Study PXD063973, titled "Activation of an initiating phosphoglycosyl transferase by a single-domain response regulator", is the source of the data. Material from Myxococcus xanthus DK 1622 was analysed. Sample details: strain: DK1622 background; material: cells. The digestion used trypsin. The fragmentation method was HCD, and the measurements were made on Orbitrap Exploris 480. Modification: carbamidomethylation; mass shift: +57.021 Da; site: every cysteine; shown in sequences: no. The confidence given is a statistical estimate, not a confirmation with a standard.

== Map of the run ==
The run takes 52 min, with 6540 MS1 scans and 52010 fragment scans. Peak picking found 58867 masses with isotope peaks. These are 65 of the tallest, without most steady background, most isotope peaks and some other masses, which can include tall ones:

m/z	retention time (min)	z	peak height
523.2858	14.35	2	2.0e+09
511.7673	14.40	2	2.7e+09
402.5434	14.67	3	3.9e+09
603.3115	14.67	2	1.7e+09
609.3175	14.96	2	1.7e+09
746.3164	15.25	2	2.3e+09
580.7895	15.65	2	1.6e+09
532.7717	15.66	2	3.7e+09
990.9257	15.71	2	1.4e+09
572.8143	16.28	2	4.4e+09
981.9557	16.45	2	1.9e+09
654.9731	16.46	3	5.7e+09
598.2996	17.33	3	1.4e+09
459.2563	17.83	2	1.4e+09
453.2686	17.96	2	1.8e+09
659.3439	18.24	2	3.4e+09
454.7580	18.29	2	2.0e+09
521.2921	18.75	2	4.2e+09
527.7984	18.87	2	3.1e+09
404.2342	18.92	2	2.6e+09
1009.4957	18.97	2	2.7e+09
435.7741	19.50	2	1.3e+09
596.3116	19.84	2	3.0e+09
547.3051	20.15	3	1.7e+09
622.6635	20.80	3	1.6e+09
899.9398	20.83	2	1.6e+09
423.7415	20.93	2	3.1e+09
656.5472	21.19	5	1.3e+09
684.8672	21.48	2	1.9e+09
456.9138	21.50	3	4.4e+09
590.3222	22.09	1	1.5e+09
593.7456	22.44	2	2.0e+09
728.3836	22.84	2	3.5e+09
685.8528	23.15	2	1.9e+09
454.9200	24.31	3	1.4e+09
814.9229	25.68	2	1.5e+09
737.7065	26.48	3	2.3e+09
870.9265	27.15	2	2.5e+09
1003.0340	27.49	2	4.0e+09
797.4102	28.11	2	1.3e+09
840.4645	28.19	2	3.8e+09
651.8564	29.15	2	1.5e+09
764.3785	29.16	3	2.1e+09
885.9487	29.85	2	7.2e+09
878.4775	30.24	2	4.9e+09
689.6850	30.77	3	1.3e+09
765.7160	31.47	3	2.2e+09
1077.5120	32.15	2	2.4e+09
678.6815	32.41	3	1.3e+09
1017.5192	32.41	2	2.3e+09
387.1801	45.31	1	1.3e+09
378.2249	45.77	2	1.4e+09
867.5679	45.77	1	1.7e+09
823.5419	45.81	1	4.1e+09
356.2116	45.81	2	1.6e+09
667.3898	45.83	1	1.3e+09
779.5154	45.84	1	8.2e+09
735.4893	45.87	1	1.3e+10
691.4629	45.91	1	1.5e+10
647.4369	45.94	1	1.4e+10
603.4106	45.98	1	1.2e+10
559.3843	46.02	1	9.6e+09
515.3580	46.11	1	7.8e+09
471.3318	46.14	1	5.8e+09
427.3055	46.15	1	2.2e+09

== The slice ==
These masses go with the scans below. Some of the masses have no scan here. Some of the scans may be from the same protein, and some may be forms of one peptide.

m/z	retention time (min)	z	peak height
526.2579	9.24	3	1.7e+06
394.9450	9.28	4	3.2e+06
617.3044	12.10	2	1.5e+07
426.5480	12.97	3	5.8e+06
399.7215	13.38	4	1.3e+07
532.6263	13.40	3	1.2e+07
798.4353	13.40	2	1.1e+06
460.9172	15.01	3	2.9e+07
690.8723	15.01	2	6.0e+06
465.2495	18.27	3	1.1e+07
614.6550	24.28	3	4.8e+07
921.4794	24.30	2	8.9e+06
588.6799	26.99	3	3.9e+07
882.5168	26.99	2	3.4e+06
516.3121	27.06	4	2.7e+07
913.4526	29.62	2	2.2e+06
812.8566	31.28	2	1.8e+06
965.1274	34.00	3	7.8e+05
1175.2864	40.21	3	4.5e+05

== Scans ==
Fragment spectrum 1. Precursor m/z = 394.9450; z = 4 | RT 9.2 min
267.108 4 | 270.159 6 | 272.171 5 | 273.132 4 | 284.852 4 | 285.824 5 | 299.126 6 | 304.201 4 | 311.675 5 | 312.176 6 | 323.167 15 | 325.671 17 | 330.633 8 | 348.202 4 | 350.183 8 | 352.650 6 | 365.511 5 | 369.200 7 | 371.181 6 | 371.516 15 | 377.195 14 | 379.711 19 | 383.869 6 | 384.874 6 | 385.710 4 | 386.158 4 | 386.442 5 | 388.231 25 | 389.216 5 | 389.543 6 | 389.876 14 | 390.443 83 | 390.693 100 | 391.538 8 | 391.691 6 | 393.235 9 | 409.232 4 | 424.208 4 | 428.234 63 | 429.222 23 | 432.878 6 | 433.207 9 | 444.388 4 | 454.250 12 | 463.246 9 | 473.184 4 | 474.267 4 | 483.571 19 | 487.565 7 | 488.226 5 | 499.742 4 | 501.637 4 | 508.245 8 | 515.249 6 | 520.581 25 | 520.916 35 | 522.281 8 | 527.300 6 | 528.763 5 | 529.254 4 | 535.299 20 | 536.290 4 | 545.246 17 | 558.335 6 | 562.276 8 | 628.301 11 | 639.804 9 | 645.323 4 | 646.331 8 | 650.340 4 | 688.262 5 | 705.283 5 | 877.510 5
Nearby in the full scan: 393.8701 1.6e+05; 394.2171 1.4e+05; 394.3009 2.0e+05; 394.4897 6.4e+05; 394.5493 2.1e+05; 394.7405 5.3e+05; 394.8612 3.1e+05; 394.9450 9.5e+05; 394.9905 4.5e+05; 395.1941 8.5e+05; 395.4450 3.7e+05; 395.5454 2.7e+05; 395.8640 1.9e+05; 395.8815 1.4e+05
Peptide: QYNRCPLCGRPR 99%
Annotation: 272.171: y2, 273.132: b4-NH3²⁺, 285.824: y7³⁺, 323.167: y5²⁺, 352.650: b5-H2O²⁺, 379.711: y6²⁺, 390.443: precursor-H2O⁴⁺, 390.693: precursor-NH3⁴⁺, 428.234: y7²⁺, 429.222: y10³⁺, 483.571: y11³⁺, 499.742: y8-NH3²⁺, 508.245: y8²⁺, 545.246: b4-NH3, 562.276: b4, 628.301: y5-NH3, 645.323: y5, 705.283: b5-NH3
Probably co-isolated: VRHEQFGVGR, 3+, precursor 395.55. Ions: 388.231: y4, 393.235: b3, 522.281: b4, 535.299: y5, 650.340: b5

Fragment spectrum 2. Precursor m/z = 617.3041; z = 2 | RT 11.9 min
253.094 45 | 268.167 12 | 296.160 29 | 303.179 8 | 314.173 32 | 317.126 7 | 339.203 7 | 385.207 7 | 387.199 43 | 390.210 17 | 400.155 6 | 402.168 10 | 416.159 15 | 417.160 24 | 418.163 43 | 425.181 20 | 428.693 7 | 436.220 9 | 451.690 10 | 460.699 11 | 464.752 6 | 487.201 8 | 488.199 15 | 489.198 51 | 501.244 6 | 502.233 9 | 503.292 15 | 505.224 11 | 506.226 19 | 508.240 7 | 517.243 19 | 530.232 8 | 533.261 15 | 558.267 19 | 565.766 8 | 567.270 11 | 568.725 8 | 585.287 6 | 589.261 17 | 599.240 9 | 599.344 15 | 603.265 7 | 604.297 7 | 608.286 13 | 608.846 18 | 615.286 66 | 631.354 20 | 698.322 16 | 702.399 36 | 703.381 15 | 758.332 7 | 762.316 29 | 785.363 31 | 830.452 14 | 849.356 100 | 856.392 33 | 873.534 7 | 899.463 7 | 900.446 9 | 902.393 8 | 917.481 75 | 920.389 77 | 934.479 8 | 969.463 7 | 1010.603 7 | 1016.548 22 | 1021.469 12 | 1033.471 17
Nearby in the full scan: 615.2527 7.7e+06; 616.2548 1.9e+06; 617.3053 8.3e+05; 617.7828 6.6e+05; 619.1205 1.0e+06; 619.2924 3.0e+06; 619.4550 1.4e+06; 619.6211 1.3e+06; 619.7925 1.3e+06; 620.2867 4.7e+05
Peptide: GCVSQAQISGAR 99%
Annotation: 303.179: y3, 317.126: b3, 390.210: y4, 503.292: y5, 603.265: b6, 631.354: y6, 702.399: y7, 830.452: y8, 899.463: y9-H2O, 900.446: y9-NH3, 917.481: y9, 1016.548: y10
Probably co-isolated: EALASM(ox)GGNPDR, 2+, precursor 617.28. Ions: 314.173: b3, 385.207: b4, 387.199: y3, 501.244: y4, 558.267: y5, 615.286: y6, 849.356: y8, 920.389: y9, 1033.471: y10

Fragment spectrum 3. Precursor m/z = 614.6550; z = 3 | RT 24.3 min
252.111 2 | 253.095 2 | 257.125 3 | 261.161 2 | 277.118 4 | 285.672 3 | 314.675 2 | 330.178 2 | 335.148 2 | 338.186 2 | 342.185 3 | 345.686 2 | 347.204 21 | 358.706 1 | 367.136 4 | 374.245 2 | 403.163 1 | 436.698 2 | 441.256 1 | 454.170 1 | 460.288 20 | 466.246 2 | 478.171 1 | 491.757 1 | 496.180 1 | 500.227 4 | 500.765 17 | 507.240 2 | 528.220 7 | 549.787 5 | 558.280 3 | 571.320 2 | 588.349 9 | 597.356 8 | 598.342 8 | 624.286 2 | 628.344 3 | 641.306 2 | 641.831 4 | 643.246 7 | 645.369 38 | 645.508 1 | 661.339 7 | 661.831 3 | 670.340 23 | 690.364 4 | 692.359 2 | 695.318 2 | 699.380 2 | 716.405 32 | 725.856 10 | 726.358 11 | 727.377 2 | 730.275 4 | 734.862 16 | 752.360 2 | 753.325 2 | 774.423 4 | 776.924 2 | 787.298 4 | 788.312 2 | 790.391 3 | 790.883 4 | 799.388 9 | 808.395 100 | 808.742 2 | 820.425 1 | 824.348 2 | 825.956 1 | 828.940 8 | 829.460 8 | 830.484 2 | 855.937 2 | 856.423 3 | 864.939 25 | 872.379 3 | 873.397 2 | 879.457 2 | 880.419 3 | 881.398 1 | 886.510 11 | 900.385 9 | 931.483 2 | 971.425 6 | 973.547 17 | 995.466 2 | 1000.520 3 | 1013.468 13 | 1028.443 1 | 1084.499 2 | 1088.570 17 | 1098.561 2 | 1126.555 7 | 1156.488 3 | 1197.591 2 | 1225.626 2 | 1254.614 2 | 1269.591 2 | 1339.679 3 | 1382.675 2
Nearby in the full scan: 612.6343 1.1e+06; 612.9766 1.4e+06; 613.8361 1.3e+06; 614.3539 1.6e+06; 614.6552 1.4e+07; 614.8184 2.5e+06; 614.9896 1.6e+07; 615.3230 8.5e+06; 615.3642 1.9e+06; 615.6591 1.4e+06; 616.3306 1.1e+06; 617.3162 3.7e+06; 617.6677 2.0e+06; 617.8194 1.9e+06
Peptide: ILFEGGHDSGLAGQITAR 99%
Annotation: 252.111: int. GGH, 253.095: int. HD, 257.125: int. AGQ, 261.161: int. LF, 277.118: int. FE, 285.672: y5-H2O²⁺, 314.675: y6-NH3²⁺, 330.178: y3-NH3, 347.204: y3, 358.706: y7²⁺, 367.136: int. GGHD, 374.245: b3, 460.288: y4, 507.240: b10²⁺, 571.320: y5-NH3, 588.349: y5, 628.344: y6-NH3, 641.831: y13²⁺, 645.369: y6, 661.339: y14-H2O²⁺, 661.831: y14-NH3²⁺, 670.340: y14²⁺, 699.380: y7-NH3, 716.405: y7, 725.856: y15-H2O²⁺, 726.358: y15-H2O²⁺ M+1, 734.862: y15²⁺, 790.391: b16-NH3²⁺, 799.388: y16-H2O²⁺, 808.395: y16²⁺, 855.937: y17-H2O²⁺, 856.423: y17-NH3²⁺, 864.939: y17²⁺, 886.510: y9, 973.547: y10, 995.466: b10-H2O, 1013.468: b10, 1088.570: y11, 1098.561: a11, 1126.555: b11, 1197.591: b12, 1225.626: y12, 1254.614: b13, 1339.679: y14, 1382.675: b14

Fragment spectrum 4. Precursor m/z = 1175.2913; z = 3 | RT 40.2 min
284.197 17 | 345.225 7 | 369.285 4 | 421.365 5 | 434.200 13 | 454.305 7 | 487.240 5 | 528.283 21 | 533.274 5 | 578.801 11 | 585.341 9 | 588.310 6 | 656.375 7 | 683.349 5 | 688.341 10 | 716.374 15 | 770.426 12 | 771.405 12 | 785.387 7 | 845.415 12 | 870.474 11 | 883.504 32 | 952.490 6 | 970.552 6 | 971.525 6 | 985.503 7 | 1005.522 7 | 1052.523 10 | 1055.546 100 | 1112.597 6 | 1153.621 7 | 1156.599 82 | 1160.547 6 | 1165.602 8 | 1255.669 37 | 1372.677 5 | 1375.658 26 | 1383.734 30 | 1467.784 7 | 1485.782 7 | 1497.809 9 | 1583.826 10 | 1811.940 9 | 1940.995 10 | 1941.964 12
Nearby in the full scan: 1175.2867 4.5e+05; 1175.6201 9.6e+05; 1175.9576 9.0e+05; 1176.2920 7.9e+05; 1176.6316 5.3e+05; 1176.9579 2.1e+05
Peptide: VAIIGMANISSLNSIVEGGNSLQVTPLEQNEVAR 99%
Annotation: 284.197: b3, 345.225: y3, 454.305: b5, 528.283: y9²⁺, 578.801: y10²⁺, 585.341: b6, 588.310: y5, 656.375: b7, 683.349: y12-H2O²⁺, 716.374: y6, 770.426: b8, 845.415: y7, 883.504: b9, 970.552: b10, 1055.546: y9, 1153.621: b12-NH3, 1156.599: y10, 1255.669: y11, 1383.734: y12, 1467.784: b15-NH3, 1583.826: y14, 1811.940: y17, 1940.995: b20
Probably co-isolated: LVMEGIQVPAGEVYDATEASNGELGWYLVSDGR, 3+, precursor 1175.90. Ions: 434.200: y4, 771.405: b7, 870.474: b8, 1052.523: y9, 1165.602: y10

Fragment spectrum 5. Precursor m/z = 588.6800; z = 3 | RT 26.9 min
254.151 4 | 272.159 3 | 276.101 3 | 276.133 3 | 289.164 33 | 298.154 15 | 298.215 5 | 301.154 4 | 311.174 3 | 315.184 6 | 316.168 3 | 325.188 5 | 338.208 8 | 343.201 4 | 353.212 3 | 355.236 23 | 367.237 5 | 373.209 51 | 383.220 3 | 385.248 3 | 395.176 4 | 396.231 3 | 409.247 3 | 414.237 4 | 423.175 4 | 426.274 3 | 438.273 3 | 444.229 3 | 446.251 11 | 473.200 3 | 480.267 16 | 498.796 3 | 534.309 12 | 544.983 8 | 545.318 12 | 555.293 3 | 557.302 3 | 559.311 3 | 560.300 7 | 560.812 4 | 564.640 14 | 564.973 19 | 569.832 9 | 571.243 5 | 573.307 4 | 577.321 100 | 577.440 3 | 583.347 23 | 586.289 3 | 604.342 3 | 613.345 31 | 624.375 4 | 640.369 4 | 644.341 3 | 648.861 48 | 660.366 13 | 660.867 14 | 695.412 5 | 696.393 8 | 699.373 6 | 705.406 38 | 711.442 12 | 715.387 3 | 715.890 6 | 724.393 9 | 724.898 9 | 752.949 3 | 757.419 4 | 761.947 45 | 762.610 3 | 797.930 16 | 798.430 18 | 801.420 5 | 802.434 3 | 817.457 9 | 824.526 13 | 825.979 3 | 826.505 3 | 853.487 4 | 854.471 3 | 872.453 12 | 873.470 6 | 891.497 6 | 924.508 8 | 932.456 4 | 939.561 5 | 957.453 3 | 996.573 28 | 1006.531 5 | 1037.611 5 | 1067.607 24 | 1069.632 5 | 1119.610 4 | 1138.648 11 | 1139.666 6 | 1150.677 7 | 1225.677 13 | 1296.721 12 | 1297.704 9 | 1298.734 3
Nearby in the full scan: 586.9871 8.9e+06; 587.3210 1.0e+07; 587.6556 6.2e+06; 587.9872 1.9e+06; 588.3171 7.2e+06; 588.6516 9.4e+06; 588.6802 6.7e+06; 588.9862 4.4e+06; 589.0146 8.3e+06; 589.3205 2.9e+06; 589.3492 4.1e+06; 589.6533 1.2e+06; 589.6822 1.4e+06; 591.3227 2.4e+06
Peptide: LQLLASAAGDIKPIPEK 99%
Annotation: 254.151: int. LAS-H2O, 272.159: int. LAS, 298.215: int. LLA, 301.154: int. ASAA, 338.208: b3-NH3, 343.201: int. LASA, 355.236: b3, 373.209: y3, 385.248: int. LLAS, 414.237: int. GDIK, 426.274: int. QLLA, 498.796: y9²⁺, 534.309: y10²⁺, 569.832: y11²⁺, 583.347: y5, 604.342: y12-H2O²⁺, 613.345: y12²⁺, 648.861: y13²⁺, 696.393: y14-H2O²⁺, 705.406: y14²⁺, 711.442: y6, 752.949: y15-H2O²⁺, 761.947: y15²⁺, 817.457: y16-NH3²⁺, 824.526: y7, 825.979: y16²⁺, 939.561: y8, 996.573: y9, 1067.607: y10, 1138.648: y11, 1225.677: y12, 1296.721: y13
Probably co-isolated: APFQTVLDWKPPHAR, 3+, precursor 588.32. Ions: 316.168: b3, 444.229: b4, 480.267: y4, 577.321: y5, 644.341: b6, 872.453: b8, 891.497: y7, 1006.531: y8, 1119.610: y9

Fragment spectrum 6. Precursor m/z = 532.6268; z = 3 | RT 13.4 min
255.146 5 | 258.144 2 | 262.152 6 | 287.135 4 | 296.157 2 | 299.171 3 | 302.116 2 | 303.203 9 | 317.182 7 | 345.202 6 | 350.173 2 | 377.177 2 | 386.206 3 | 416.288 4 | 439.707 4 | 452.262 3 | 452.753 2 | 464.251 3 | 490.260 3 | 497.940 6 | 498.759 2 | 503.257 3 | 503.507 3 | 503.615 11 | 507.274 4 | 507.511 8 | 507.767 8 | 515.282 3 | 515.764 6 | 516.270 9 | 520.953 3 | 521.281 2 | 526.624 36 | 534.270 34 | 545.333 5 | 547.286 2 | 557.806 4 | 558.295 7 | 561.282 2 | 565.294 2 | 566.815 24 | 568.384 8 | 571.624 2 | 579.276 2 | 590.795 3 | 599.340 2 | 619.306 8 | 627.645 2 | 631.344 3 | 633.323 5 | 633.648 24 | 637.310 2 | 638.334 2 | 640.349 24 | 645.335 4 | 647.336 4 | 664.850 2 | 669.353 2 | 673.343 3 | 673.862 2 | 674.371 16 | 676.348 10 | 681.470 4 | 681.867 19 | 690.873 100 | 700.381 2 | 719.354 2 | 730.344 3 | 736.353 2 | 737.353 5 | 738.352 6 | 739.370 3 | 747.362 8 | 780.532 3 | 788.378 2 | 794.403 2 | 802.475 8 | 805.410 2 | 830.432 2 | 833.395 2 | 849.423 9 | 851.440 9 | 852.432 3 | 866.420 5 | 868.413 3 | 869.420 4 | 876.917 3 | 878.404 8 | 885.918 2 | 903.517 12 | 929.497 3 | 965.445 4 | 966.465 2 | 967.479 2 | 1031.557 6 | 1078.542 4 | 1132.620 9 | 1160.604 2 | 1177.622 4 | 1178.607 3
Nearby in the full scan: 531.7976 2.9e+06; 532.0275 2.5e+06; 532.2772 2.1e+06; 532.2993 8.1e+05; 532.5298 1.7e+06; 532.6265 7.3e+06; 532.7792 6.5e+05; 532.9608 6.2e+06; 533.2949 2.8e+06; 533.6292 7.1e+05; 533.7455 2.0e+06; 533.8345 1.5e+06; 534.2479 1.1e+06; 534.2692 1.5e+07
Peptide: SKTFTQTKEELVGK 99%
Annotation: 258.144: int. KE, 299.171: b3-H2O, 303.203: y3, 317.182: b3, 350.173: int. TFT, 416.288: y4, 452.262: y8²⁺, 452.753: b8-H2O²⁺, 464.251: b4, 503.615: y13³⁺, 526.624: precursor-H2O³⁺, 545.333: y5, 547.286: b5-H2O, 557.806: y10-H2O²⁺, 558.295: y10-NH3²⁺, 565.294: b5, 566.815: y10²⁺, 590.795: b10²⁺, 631.344: y11-H2O²⁺, 638.334: b11-H2O²⁺, 640.349: y11²⁺, 647.336: b11²⁺, 674.371: y6, 681.867: y12-H2O²⁺, 690.873: y12²⁺, 794.403: b7, 802.475: y7, 903.517: y8, 1132.620: y10

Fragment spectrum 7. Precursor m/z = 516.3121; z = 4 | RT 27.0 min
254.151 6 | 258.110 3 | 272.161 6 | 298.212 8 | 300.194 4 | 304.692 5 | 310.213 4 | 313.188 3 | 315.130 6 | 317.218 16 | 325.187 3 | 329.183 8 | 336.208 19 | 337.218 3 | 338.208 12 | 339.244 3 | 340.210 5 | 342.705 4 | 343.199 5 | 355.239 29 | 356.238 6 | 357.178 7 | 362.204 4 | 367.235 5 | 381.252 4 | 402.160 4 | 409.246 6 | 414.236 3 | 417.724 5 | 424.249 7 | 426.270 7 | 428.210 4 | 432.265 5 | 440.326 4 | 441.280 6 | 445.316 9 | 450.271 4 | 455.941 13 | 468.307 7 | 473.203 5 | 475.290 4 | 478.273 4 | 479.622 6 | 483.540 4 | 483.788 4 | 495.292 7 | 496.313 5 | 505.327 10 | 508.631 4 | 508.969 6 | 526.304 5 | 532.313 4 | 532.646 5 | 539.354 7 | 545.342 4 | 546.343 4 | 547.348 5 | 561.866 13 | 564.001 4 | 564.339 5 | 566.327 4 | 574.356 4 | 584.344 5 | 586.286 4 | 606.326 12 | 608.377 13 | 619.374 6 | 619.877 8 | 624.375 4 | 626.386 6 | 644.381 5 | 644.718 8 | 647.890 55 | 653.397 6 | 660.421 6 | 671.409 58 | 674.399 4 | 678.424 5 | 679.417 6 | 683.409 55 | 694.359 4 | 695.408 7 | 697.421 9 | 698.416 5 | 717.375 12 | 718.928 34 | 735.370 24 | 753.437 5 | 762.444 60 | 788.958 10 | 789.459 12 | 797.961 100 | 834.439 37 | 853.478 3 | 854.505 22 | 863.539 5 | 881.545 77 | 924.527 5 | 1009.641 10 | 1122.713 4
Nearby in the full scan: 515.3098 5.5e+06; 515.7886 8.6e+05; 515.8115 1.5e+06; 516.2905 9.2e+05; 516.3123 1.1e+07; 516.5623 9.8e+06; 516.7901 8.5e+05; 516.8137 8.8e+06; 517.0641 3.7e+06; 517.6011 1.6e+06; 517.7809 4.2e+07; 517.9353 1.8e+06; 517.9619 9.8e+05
Against scan 5, the neutral mass is about 298.20 Da heavier. Shared peaks include scan 5's b3. Shifted by that mass, divided by the ion's charge: scan 5's y3 to 671.409 (y6 here), y5 to 881.545 (y8 here), y6 to 1009.641 (y9 here), y7 to 1122.713 (y10 here), y9²⁺ to 647.890 (y12²⁺ here).
Peptide: LQLLASAAGDIKPIPEKLGK 99%
Annotation: 254.151: int. LAS-H2O, 272.161: int. LAS, 298.212: int. LLA, 300.194: y3-NH3, 315.130: int. AAGD, 317.218: y3, 336.208: y6²⁺, 337.218: y9³⁺, 338.208: b3-NH3, 343.199: int. LASA, 355.239: b3, 357.178: int. AGDI, 414.236: int. GDIK, 426.270: int. QLLA, 432.265: y12³⁺, 441.280: y8²⁺, 445.316: y4, 455.941: y13³⁺, 479.622: y14³⁺, 496.313: y9-H2O²⁺, 505.327: y9²⁺, 508.631: y15³⁺, 508.969: y15³⁺ M+1, 532.313: y16³⁺, 532.646: y16³⁺ M+1, 539.354: b5, 561.866: y10²⁺, 574.356: y5, 608.377: b6-H2O, 619.374: y11²⁺, 619.877: y11²⁺ M+1, 626.386: b6, 647.890: y12²⁺, 653.397: y6-H2O, 671.409: y6, 674.399: y13-H2O²⁺, 679.417: b7-H2O, 683.409: y13²⁺, 697.421: b7, 718.928: y14²⁺, 753.437: y15-H2O²⁺, 762.444: y15²⁺, 788.958: y16-H2O²⁺, 789.459: y16-NH3²⁺, 797.961: y16²⁺, 854.505: y17²⁺, 863.539: y8-H2O, 881.545: y8, 1009.641: y9, 1122.713: y10

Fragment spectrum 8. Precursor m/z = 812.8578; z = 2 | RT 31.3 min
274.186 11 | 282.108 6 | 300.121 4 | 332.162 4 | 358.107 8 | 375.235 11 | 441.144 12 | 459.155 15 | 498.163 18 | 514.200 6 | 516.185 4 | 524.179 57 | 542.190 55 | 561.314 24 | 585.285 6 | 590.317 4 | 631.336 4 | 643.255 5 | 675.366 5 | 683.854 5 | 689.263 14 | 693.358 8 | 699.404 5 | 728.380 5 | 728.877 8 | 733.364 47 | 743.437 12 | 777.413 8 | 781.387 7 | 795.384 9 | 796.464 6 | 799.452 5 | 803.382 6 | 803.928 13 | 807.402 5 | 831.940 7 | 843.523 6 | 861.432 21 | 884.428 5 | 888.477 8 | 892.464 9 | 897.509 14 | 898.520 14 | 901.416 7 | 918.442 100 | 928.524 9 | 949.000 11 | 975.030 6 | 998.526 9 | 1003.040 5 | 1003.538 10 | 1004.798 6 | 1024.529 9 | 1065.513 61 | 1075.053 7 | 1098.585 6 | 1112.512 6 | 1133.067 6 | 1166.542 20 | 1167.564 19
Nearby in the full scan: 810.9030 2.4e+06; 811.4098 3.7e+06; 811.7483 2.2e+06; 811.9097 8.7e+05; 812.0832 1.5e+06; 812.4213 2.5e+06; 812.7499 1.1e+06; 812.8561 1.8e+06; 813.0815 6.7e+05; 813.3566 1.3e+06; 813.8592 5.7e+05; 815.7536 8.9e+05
Peptide: (pyro)-QMDTTFGQGDWTVR 99%
Annotation: 274.186: y2, 358.107: b3, 375.235: y3, 441.144: b4-H2O, 459.155: b4, 542.190: b5-H2O, 561.314: y4, 689.263: b6-H2O, 733.364: y6, 901.416: y8-NH3, 918.442: y8, 1065.513: y9

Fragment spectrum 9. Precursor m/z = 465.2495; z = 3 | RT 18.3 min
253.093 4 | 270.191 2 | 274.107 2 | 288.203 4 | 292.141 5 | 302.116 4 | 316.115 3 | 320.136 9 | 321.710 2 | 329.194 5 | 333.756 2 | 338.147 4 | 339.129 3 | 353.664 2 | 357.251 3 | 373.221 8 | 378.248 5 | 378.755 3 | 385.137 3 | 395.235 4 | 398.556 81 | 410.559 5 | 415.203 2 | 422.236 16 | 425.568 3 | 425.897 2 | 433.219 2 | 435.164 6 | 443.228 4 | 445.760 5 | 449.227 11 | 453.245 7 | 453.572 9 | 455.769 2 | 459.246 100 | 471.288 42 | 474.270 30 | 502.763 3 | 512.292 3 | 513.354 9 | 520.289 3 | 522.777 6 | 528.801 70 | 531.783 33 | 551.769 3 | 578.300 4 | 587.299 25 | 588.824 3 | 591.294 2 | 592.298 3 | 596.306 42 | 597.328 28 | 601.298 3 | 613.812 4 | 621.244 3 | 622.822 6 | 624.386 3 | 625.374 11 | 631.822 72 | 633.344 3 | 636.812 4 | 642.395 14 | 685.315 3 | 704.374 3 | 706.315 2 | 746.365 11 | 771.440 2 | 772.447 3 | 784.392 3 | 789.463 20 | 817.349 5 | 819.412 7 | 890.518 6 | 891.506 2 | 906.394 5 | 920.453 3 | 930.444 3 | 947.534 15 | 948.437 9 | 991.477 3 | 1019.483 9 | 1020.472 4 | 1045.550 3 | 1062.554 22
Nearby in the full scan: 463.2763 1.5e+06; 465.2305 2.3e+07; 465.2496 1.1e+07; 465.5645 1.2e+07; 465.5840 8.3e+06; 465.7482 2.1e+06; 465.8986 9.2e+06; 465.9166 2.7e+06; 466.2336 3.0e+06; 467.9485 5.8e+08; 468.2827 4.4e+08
Peptide: EAHDWILRPTR 99%
Annotation: 320.136: b5²⁺, 321.710: y5²⁺, 338.147: b3, 373.221: y3, 378.248: y6²⁺, 398.556: y9³⁺, 422.236: y10³⁺, 433.219: b7²⁺, 435.164: b4-H2O, 459.246: precursor-H2O³⁺, 471.288: y7²⁺, 512.292: y4-NH3, 520.289: y8-NH3²⁺, 528.801: y8²⁺, 588.824: y9-NH3²⁺, 597.328: y9²⁺, 601.298: b10-H2O²⁺, 621.244: b5-H2O, 624.386: y5-H2O, 625.374: y5-NH3, 642.395: y5
Probably co-isolated: MAEDGTFERLPK, 3+, precursor 465.23. Ions: 357.251: y3, 513.354: y4, 789.463: y6, 890.518: y7, 947.534: y8, 1062.554: y9

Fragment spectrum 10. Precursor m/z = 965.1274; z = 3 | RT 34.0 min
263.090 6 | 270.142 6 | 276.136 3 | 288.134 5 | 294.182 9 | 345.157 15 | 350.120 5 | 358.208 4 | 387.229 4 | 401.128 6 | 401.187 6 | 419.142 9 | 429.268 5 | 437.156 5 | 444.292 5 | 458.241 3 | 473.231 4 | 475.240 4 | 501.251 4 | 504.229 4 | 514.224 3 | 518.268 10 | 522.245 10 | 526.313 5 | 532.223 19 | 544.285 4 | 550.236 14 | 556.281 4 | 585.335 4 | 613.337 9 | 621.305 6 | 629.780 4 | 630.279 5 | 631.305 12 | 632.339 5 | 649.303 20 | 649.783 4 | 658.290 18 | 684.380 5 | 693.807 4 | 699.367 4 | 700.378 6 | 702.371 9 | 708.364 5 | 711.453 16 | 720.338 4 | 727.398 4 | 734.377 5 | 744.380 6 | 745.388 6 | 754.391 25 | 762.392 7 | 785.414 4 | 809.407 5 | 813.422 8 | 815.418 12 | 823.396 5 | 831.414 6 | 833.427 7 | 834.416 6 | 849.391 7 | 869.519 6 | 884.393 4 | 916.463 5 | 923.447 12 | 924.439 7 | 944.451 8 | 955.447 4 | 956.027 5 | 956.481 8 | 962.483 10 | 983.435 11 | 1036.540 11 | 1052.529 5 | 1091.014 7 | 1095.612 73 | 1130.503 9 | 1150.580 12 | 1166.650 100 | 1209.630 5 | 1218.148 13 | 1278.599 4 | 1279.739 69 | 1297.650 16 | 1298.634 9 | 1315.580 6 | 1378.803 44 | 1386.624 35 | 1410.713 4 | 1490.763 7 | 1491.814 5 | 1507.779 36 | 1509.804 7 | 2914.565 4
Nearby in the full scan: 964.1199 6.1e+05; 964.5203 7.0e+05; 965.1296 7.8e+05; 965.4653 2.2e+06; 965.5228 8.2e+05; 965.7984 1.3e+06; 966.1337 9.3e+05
Peptide: VLHVDSGDCFQGAPIFNLNTGEVEFK 90%
Annotation: 294.182: y2, 629.780: b11²⁺, 630.279: b11²⁺ M+1, 649.783: b12-NH3²⁺, 658.290: b12²⁺, 693.807: b13²⁺, 708.364: b7, 745.388: y13-H2O²⁺, 754.391: y13²⁺, 809.407: y7, 823.396: b8, 923.447: y8, 983.435: b9, 1036.540: y9, 1130.503: b10, 1150.580: y10, 1297.650: y11, 1315.580: b12, 1386.624: b13, 1410.713: y12, 1490.763: y13-NH3, 1507.779: y13

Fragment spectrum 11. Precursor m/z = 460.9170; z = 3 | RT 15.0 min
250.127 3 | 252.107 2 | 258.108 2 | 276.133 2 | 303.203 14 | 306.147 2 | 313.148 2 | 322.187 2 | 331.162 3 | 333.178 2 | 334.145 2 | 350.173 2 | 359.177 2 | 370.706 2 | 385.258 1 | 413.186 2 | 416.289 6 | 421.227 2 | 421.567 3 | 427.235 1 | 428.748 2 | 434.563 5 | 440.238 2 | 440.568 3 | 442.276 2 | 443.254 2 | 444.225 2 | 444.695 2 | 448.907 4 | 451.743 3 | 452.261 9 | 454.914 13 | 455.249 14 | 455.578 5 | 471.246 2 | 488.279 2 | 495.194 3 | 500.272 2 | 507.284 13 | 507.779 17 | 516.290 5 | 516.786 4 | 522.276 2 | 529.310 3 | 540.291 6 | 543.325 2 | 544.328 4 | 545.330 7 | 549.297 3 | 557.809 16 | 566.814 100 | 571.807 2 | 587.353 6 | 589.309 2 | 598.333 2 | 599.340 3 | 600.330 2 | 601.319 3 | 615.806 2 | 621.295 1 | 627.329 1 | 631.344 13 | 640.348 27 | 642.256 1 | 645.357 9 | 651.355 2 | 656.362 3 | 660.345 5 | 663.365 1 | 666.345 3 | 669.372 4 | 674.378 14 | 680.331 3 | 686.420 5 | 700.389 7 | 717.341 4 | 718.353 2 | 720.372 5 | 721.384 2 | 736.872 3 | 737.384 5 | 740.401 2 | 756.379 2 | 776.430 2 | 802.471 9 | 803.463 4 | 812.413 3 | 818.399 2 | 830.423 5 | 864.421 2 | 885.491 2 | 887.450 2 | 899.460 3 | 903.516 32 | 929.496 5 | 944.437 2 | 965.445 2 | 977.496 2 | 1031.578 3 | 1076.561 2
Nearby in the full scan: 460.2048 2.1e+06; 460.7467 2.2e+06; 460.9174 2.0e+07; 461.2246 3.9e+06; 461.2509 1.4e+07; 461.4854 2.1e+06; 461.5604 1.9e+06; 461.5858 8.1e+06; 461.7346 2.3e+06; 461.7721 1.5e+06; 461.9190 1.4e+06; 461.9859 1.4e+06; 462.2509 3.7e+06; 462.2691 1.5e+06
Relative to scan 6, this peptide measures about 215.13 Da lighter. Shared peaks include scan 6's y4, y5, y6, y7, y8, y8²⁺, y10²⁺ and y11²⁺. Moved by the same mass: scan 6's b5 to 350.173 (b3 here).
Peptide: TFTQTKEELVGK 99%
Annotation: 303.203: y3, 331.162: int. TQT, 350.173: b3, 416.289: y4, 427.235: y11³⁺, 443.254: y8-H2O²⁺, 452.261: y8²⁺, 454.914: precursor-H2O³⁺, 455.249: precursor-NH3³⁺, 471.246: int. EELV, 500.272: int. KEEL, 507.284: y9-H2O²⁺, 507.779: y9-NH3²⁺, 516.290: y9²⁺, 545.330: y5, 557.809: y10-H2O²⁺, 566.814: y10²⁺, 589.309: b10²⁺, 631.344: y11-H2O²⁺, 640.348: y11²⁺, 656.362: y6-H2O, 674.378: y6, 802.471: y7, 818.399: b7-H2O, 903.516: y8, 965.445: b8, 1031.578: y9

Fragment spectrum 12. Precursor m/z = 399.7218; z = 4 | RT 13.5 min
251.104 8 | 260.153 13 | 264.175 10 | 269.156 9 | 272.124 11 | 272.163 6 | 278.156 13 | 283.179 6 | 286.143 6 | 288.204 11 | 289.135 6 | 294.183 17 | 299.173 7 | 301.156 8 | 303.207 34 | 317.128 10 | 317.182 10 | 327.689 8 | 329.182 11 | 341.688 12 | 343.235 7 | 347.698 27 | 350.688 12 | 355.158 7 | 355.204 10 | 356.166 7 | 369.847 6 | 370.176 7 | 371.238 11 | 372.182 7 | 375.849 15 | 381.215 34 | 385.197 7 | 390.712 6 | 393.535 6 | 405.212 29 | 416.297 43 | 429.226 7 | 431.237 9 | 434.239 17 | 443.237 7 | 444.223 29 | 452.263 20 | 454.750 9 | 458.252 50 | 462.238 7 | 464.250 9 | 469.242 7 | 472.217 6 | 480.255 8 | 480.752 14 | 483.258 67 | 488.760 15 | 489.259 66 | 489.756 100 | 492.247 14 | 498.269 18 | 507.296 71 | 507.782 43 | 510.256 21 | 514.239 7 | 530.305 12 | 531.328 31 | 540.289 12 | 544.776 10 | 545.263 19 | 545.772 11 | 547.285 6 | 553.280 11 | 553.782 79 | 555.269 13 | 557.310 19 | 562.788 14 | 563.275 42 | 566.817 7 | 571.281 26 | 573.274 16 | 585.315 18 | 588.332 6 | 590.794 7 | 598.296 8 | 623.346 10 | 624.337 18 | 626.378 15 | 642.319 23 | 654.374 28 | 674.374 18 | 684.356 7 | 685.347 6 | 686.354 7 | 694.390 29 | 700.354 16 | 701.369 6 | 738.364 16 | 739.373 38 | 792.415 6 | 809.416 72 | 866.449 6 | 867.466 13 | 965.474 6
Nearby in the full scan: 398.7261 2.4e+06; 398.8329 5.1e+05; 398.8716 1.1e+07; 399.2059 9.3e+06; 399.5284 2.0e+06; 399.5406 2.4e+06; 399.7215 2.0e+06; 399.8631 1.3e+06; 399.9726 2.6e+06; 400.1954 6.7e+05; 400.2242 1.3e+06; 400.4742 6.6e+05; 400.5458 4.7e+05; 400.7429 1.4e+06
Same neutral mass as scan 6, at another charge and at about the same time. Recurring here: that scan's b3, b4, b10²⁺, y3, y6, y8²⁺ and y10²⁺.
Peptide: SKTFTQTKEELVGK 90%
Annotation: 299.173: b3-H2O, 303.207: y3, 317.182: b3, 329.182: y6-NH3²⁺, 452.263: y8²⁺, 464.250: b4, 507.782: y9-NH3²⁺, 547.285: b5-H2O, 566.817: y10²⁺, 590.794: b10²⁺, 674.374: y6
Probably co-isolated: AEQKDLESFK, 3+, precursor 398.87. Ions: 294.183: y2, 381.215: y3, 510.256: y4, 623.346: y5, 738.364: y6

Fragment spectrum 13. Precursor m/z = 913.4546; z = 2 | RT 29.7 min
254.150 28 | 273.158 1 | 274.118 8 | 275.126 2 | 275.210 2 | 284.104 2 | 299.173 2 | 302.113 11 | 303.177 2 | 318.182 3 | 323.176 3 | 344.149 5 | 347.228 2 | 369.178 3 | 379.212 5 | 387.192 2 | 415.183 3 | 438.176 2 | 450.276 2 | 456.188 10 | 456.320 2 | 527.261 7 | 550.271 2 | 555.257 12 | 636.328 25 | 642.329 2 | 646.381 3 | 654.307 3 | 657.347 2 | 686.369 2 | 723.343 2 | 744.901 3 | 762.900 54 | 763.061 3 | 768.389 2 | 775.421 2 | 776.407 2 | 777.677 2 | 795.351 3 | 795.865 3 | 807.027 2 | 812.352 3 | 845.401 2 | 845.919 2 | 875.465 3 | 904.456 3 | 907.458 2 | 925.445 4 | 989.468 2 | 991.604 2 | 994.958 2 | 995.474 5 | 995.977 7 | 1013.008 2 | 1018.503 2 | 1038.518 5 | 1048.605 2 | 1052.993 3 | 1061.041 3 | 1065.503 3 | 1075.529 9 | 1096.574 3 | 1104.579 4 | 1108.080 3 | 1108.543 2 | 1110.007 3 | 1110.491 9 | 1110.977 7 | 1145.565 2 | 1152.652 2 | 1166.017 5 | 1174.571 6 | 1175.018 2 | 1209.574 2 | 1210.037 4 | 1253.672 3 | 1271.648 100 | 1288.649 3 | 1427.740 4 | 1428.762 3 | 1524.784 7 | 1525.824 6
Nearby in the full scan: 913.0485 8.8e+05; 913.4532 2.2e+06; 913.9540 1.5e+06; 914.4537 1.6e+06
Peptide: DWPGVPVGNEEGELISK 99%
Annotation: 254.150: int. PGV, 274.118: a2, 284.104: b2-H2O, 302.113: b2, 347.228: y3, 438.176: b4-H2O, 456.188: b4, 527.261: a5, 555.257: b5, 636.328: y12²⁺, 646.381: y6, 762.900: y15²⁺, 775.421: y7, 904.456: y8, 1018.503: y9, 1075.529: y10, 1271.648: y12, 1427.740: y14, 1524.784: y15

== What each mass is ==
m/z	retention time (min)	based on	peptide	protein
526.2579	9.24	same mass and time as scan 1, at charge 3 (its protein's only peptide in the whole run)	QYNRCPLCGRPR	rpsZ (rests on one peptide)
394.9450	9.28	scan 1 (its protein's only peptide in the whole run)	QYNRCPLCGRPR	rpsZ (rests on one peptide)
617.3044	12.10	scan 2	GCVSQAQISGAR	5'-nucleotidase family protein (Q1D8Z3)
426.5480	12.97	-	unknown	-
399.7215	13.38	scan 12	SKTFTQTKEELVGK	Class II aldolase/adducin domain protein (Q1CXM4)
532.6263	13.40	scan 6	SKTFTQTKEELVGK	Class II aldolase/adducin domain protein (Q1CXM4)
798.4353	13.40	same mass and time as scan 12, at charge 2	SKTFTQTKEELVGK	Class II aldolase/adducin domain protein (Q1CXM4)
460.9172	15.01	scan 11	TFTQTKEELVGK	Class II aldolase/adducin domain protein (Q1CXM4)
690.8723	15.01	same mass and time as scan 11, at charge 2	TFTQTKEELVGK	Class II aldolase/adducin domain protein (Q1CXM4)
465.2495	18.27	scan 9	EAHDWILRPTR	Class II aldolase/adducin domain protein (Q1CXM4)
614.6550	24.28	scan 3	ILFEGGHDSGLAGQITAR	Class II aldolase/adducin domain protein (Q1CXM4)
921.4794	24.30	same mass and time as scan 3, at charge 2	ILFEGGHDSGLAGQITAR	Class II aldolase/adducin domain protein (Q1CXM4)
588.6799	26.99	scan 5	LQLLASAAGDIKPIPEK	Class II aldolase/adducin domain protein (Q1CXM4)
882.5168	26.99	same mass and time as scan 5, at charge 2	LQLLASAAGDIKPIPEK	Class II aldolase/adducin domain protein (Q1CXM4)
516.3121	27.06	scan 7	LQLLASAAGDIKPIPEKLGK	Class II aldolase/adducin domain protein (Q1CXM4)
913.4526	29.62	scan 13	DWPGVPVGNEEGELISK	Class II aldolase/adducin domain protein (Q1CXM4)
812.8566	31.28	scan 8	(pyro)-QMDTTFGQGDWTVR	Class II aldolase/adducin domain protein (Q1CXM4)
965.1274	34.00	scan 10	VLHVDSGDCFQGAPIFNLNTGEVEFK	5'-nucleotidase family protein (Q1D8Z3)
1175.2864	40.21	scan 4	VAIIGMANISSLNSIVEGGNSLQVTPLEQNEVAR	5'-nucleotidase family protein (Q1D8Z3)

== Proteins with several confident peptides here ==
- Scans 2, 4 and 10: 3 peptides of 5'-nucleotidase family protein (MXAN_2661, Q1D8Z3). These scans cover residues 90-115, 186-219 and 527-538 of its 794 residues.
- Scans 3, 5, 6, 7, 8, 9, 11, 12 and 13: 8 peptides of Class II aldolase/adducin domain protein (MXAN_6732, Q1CXM4). These scans cover residues 2-15, 19-32, 41-58, 155-171 and 209-239 of its 260 residues.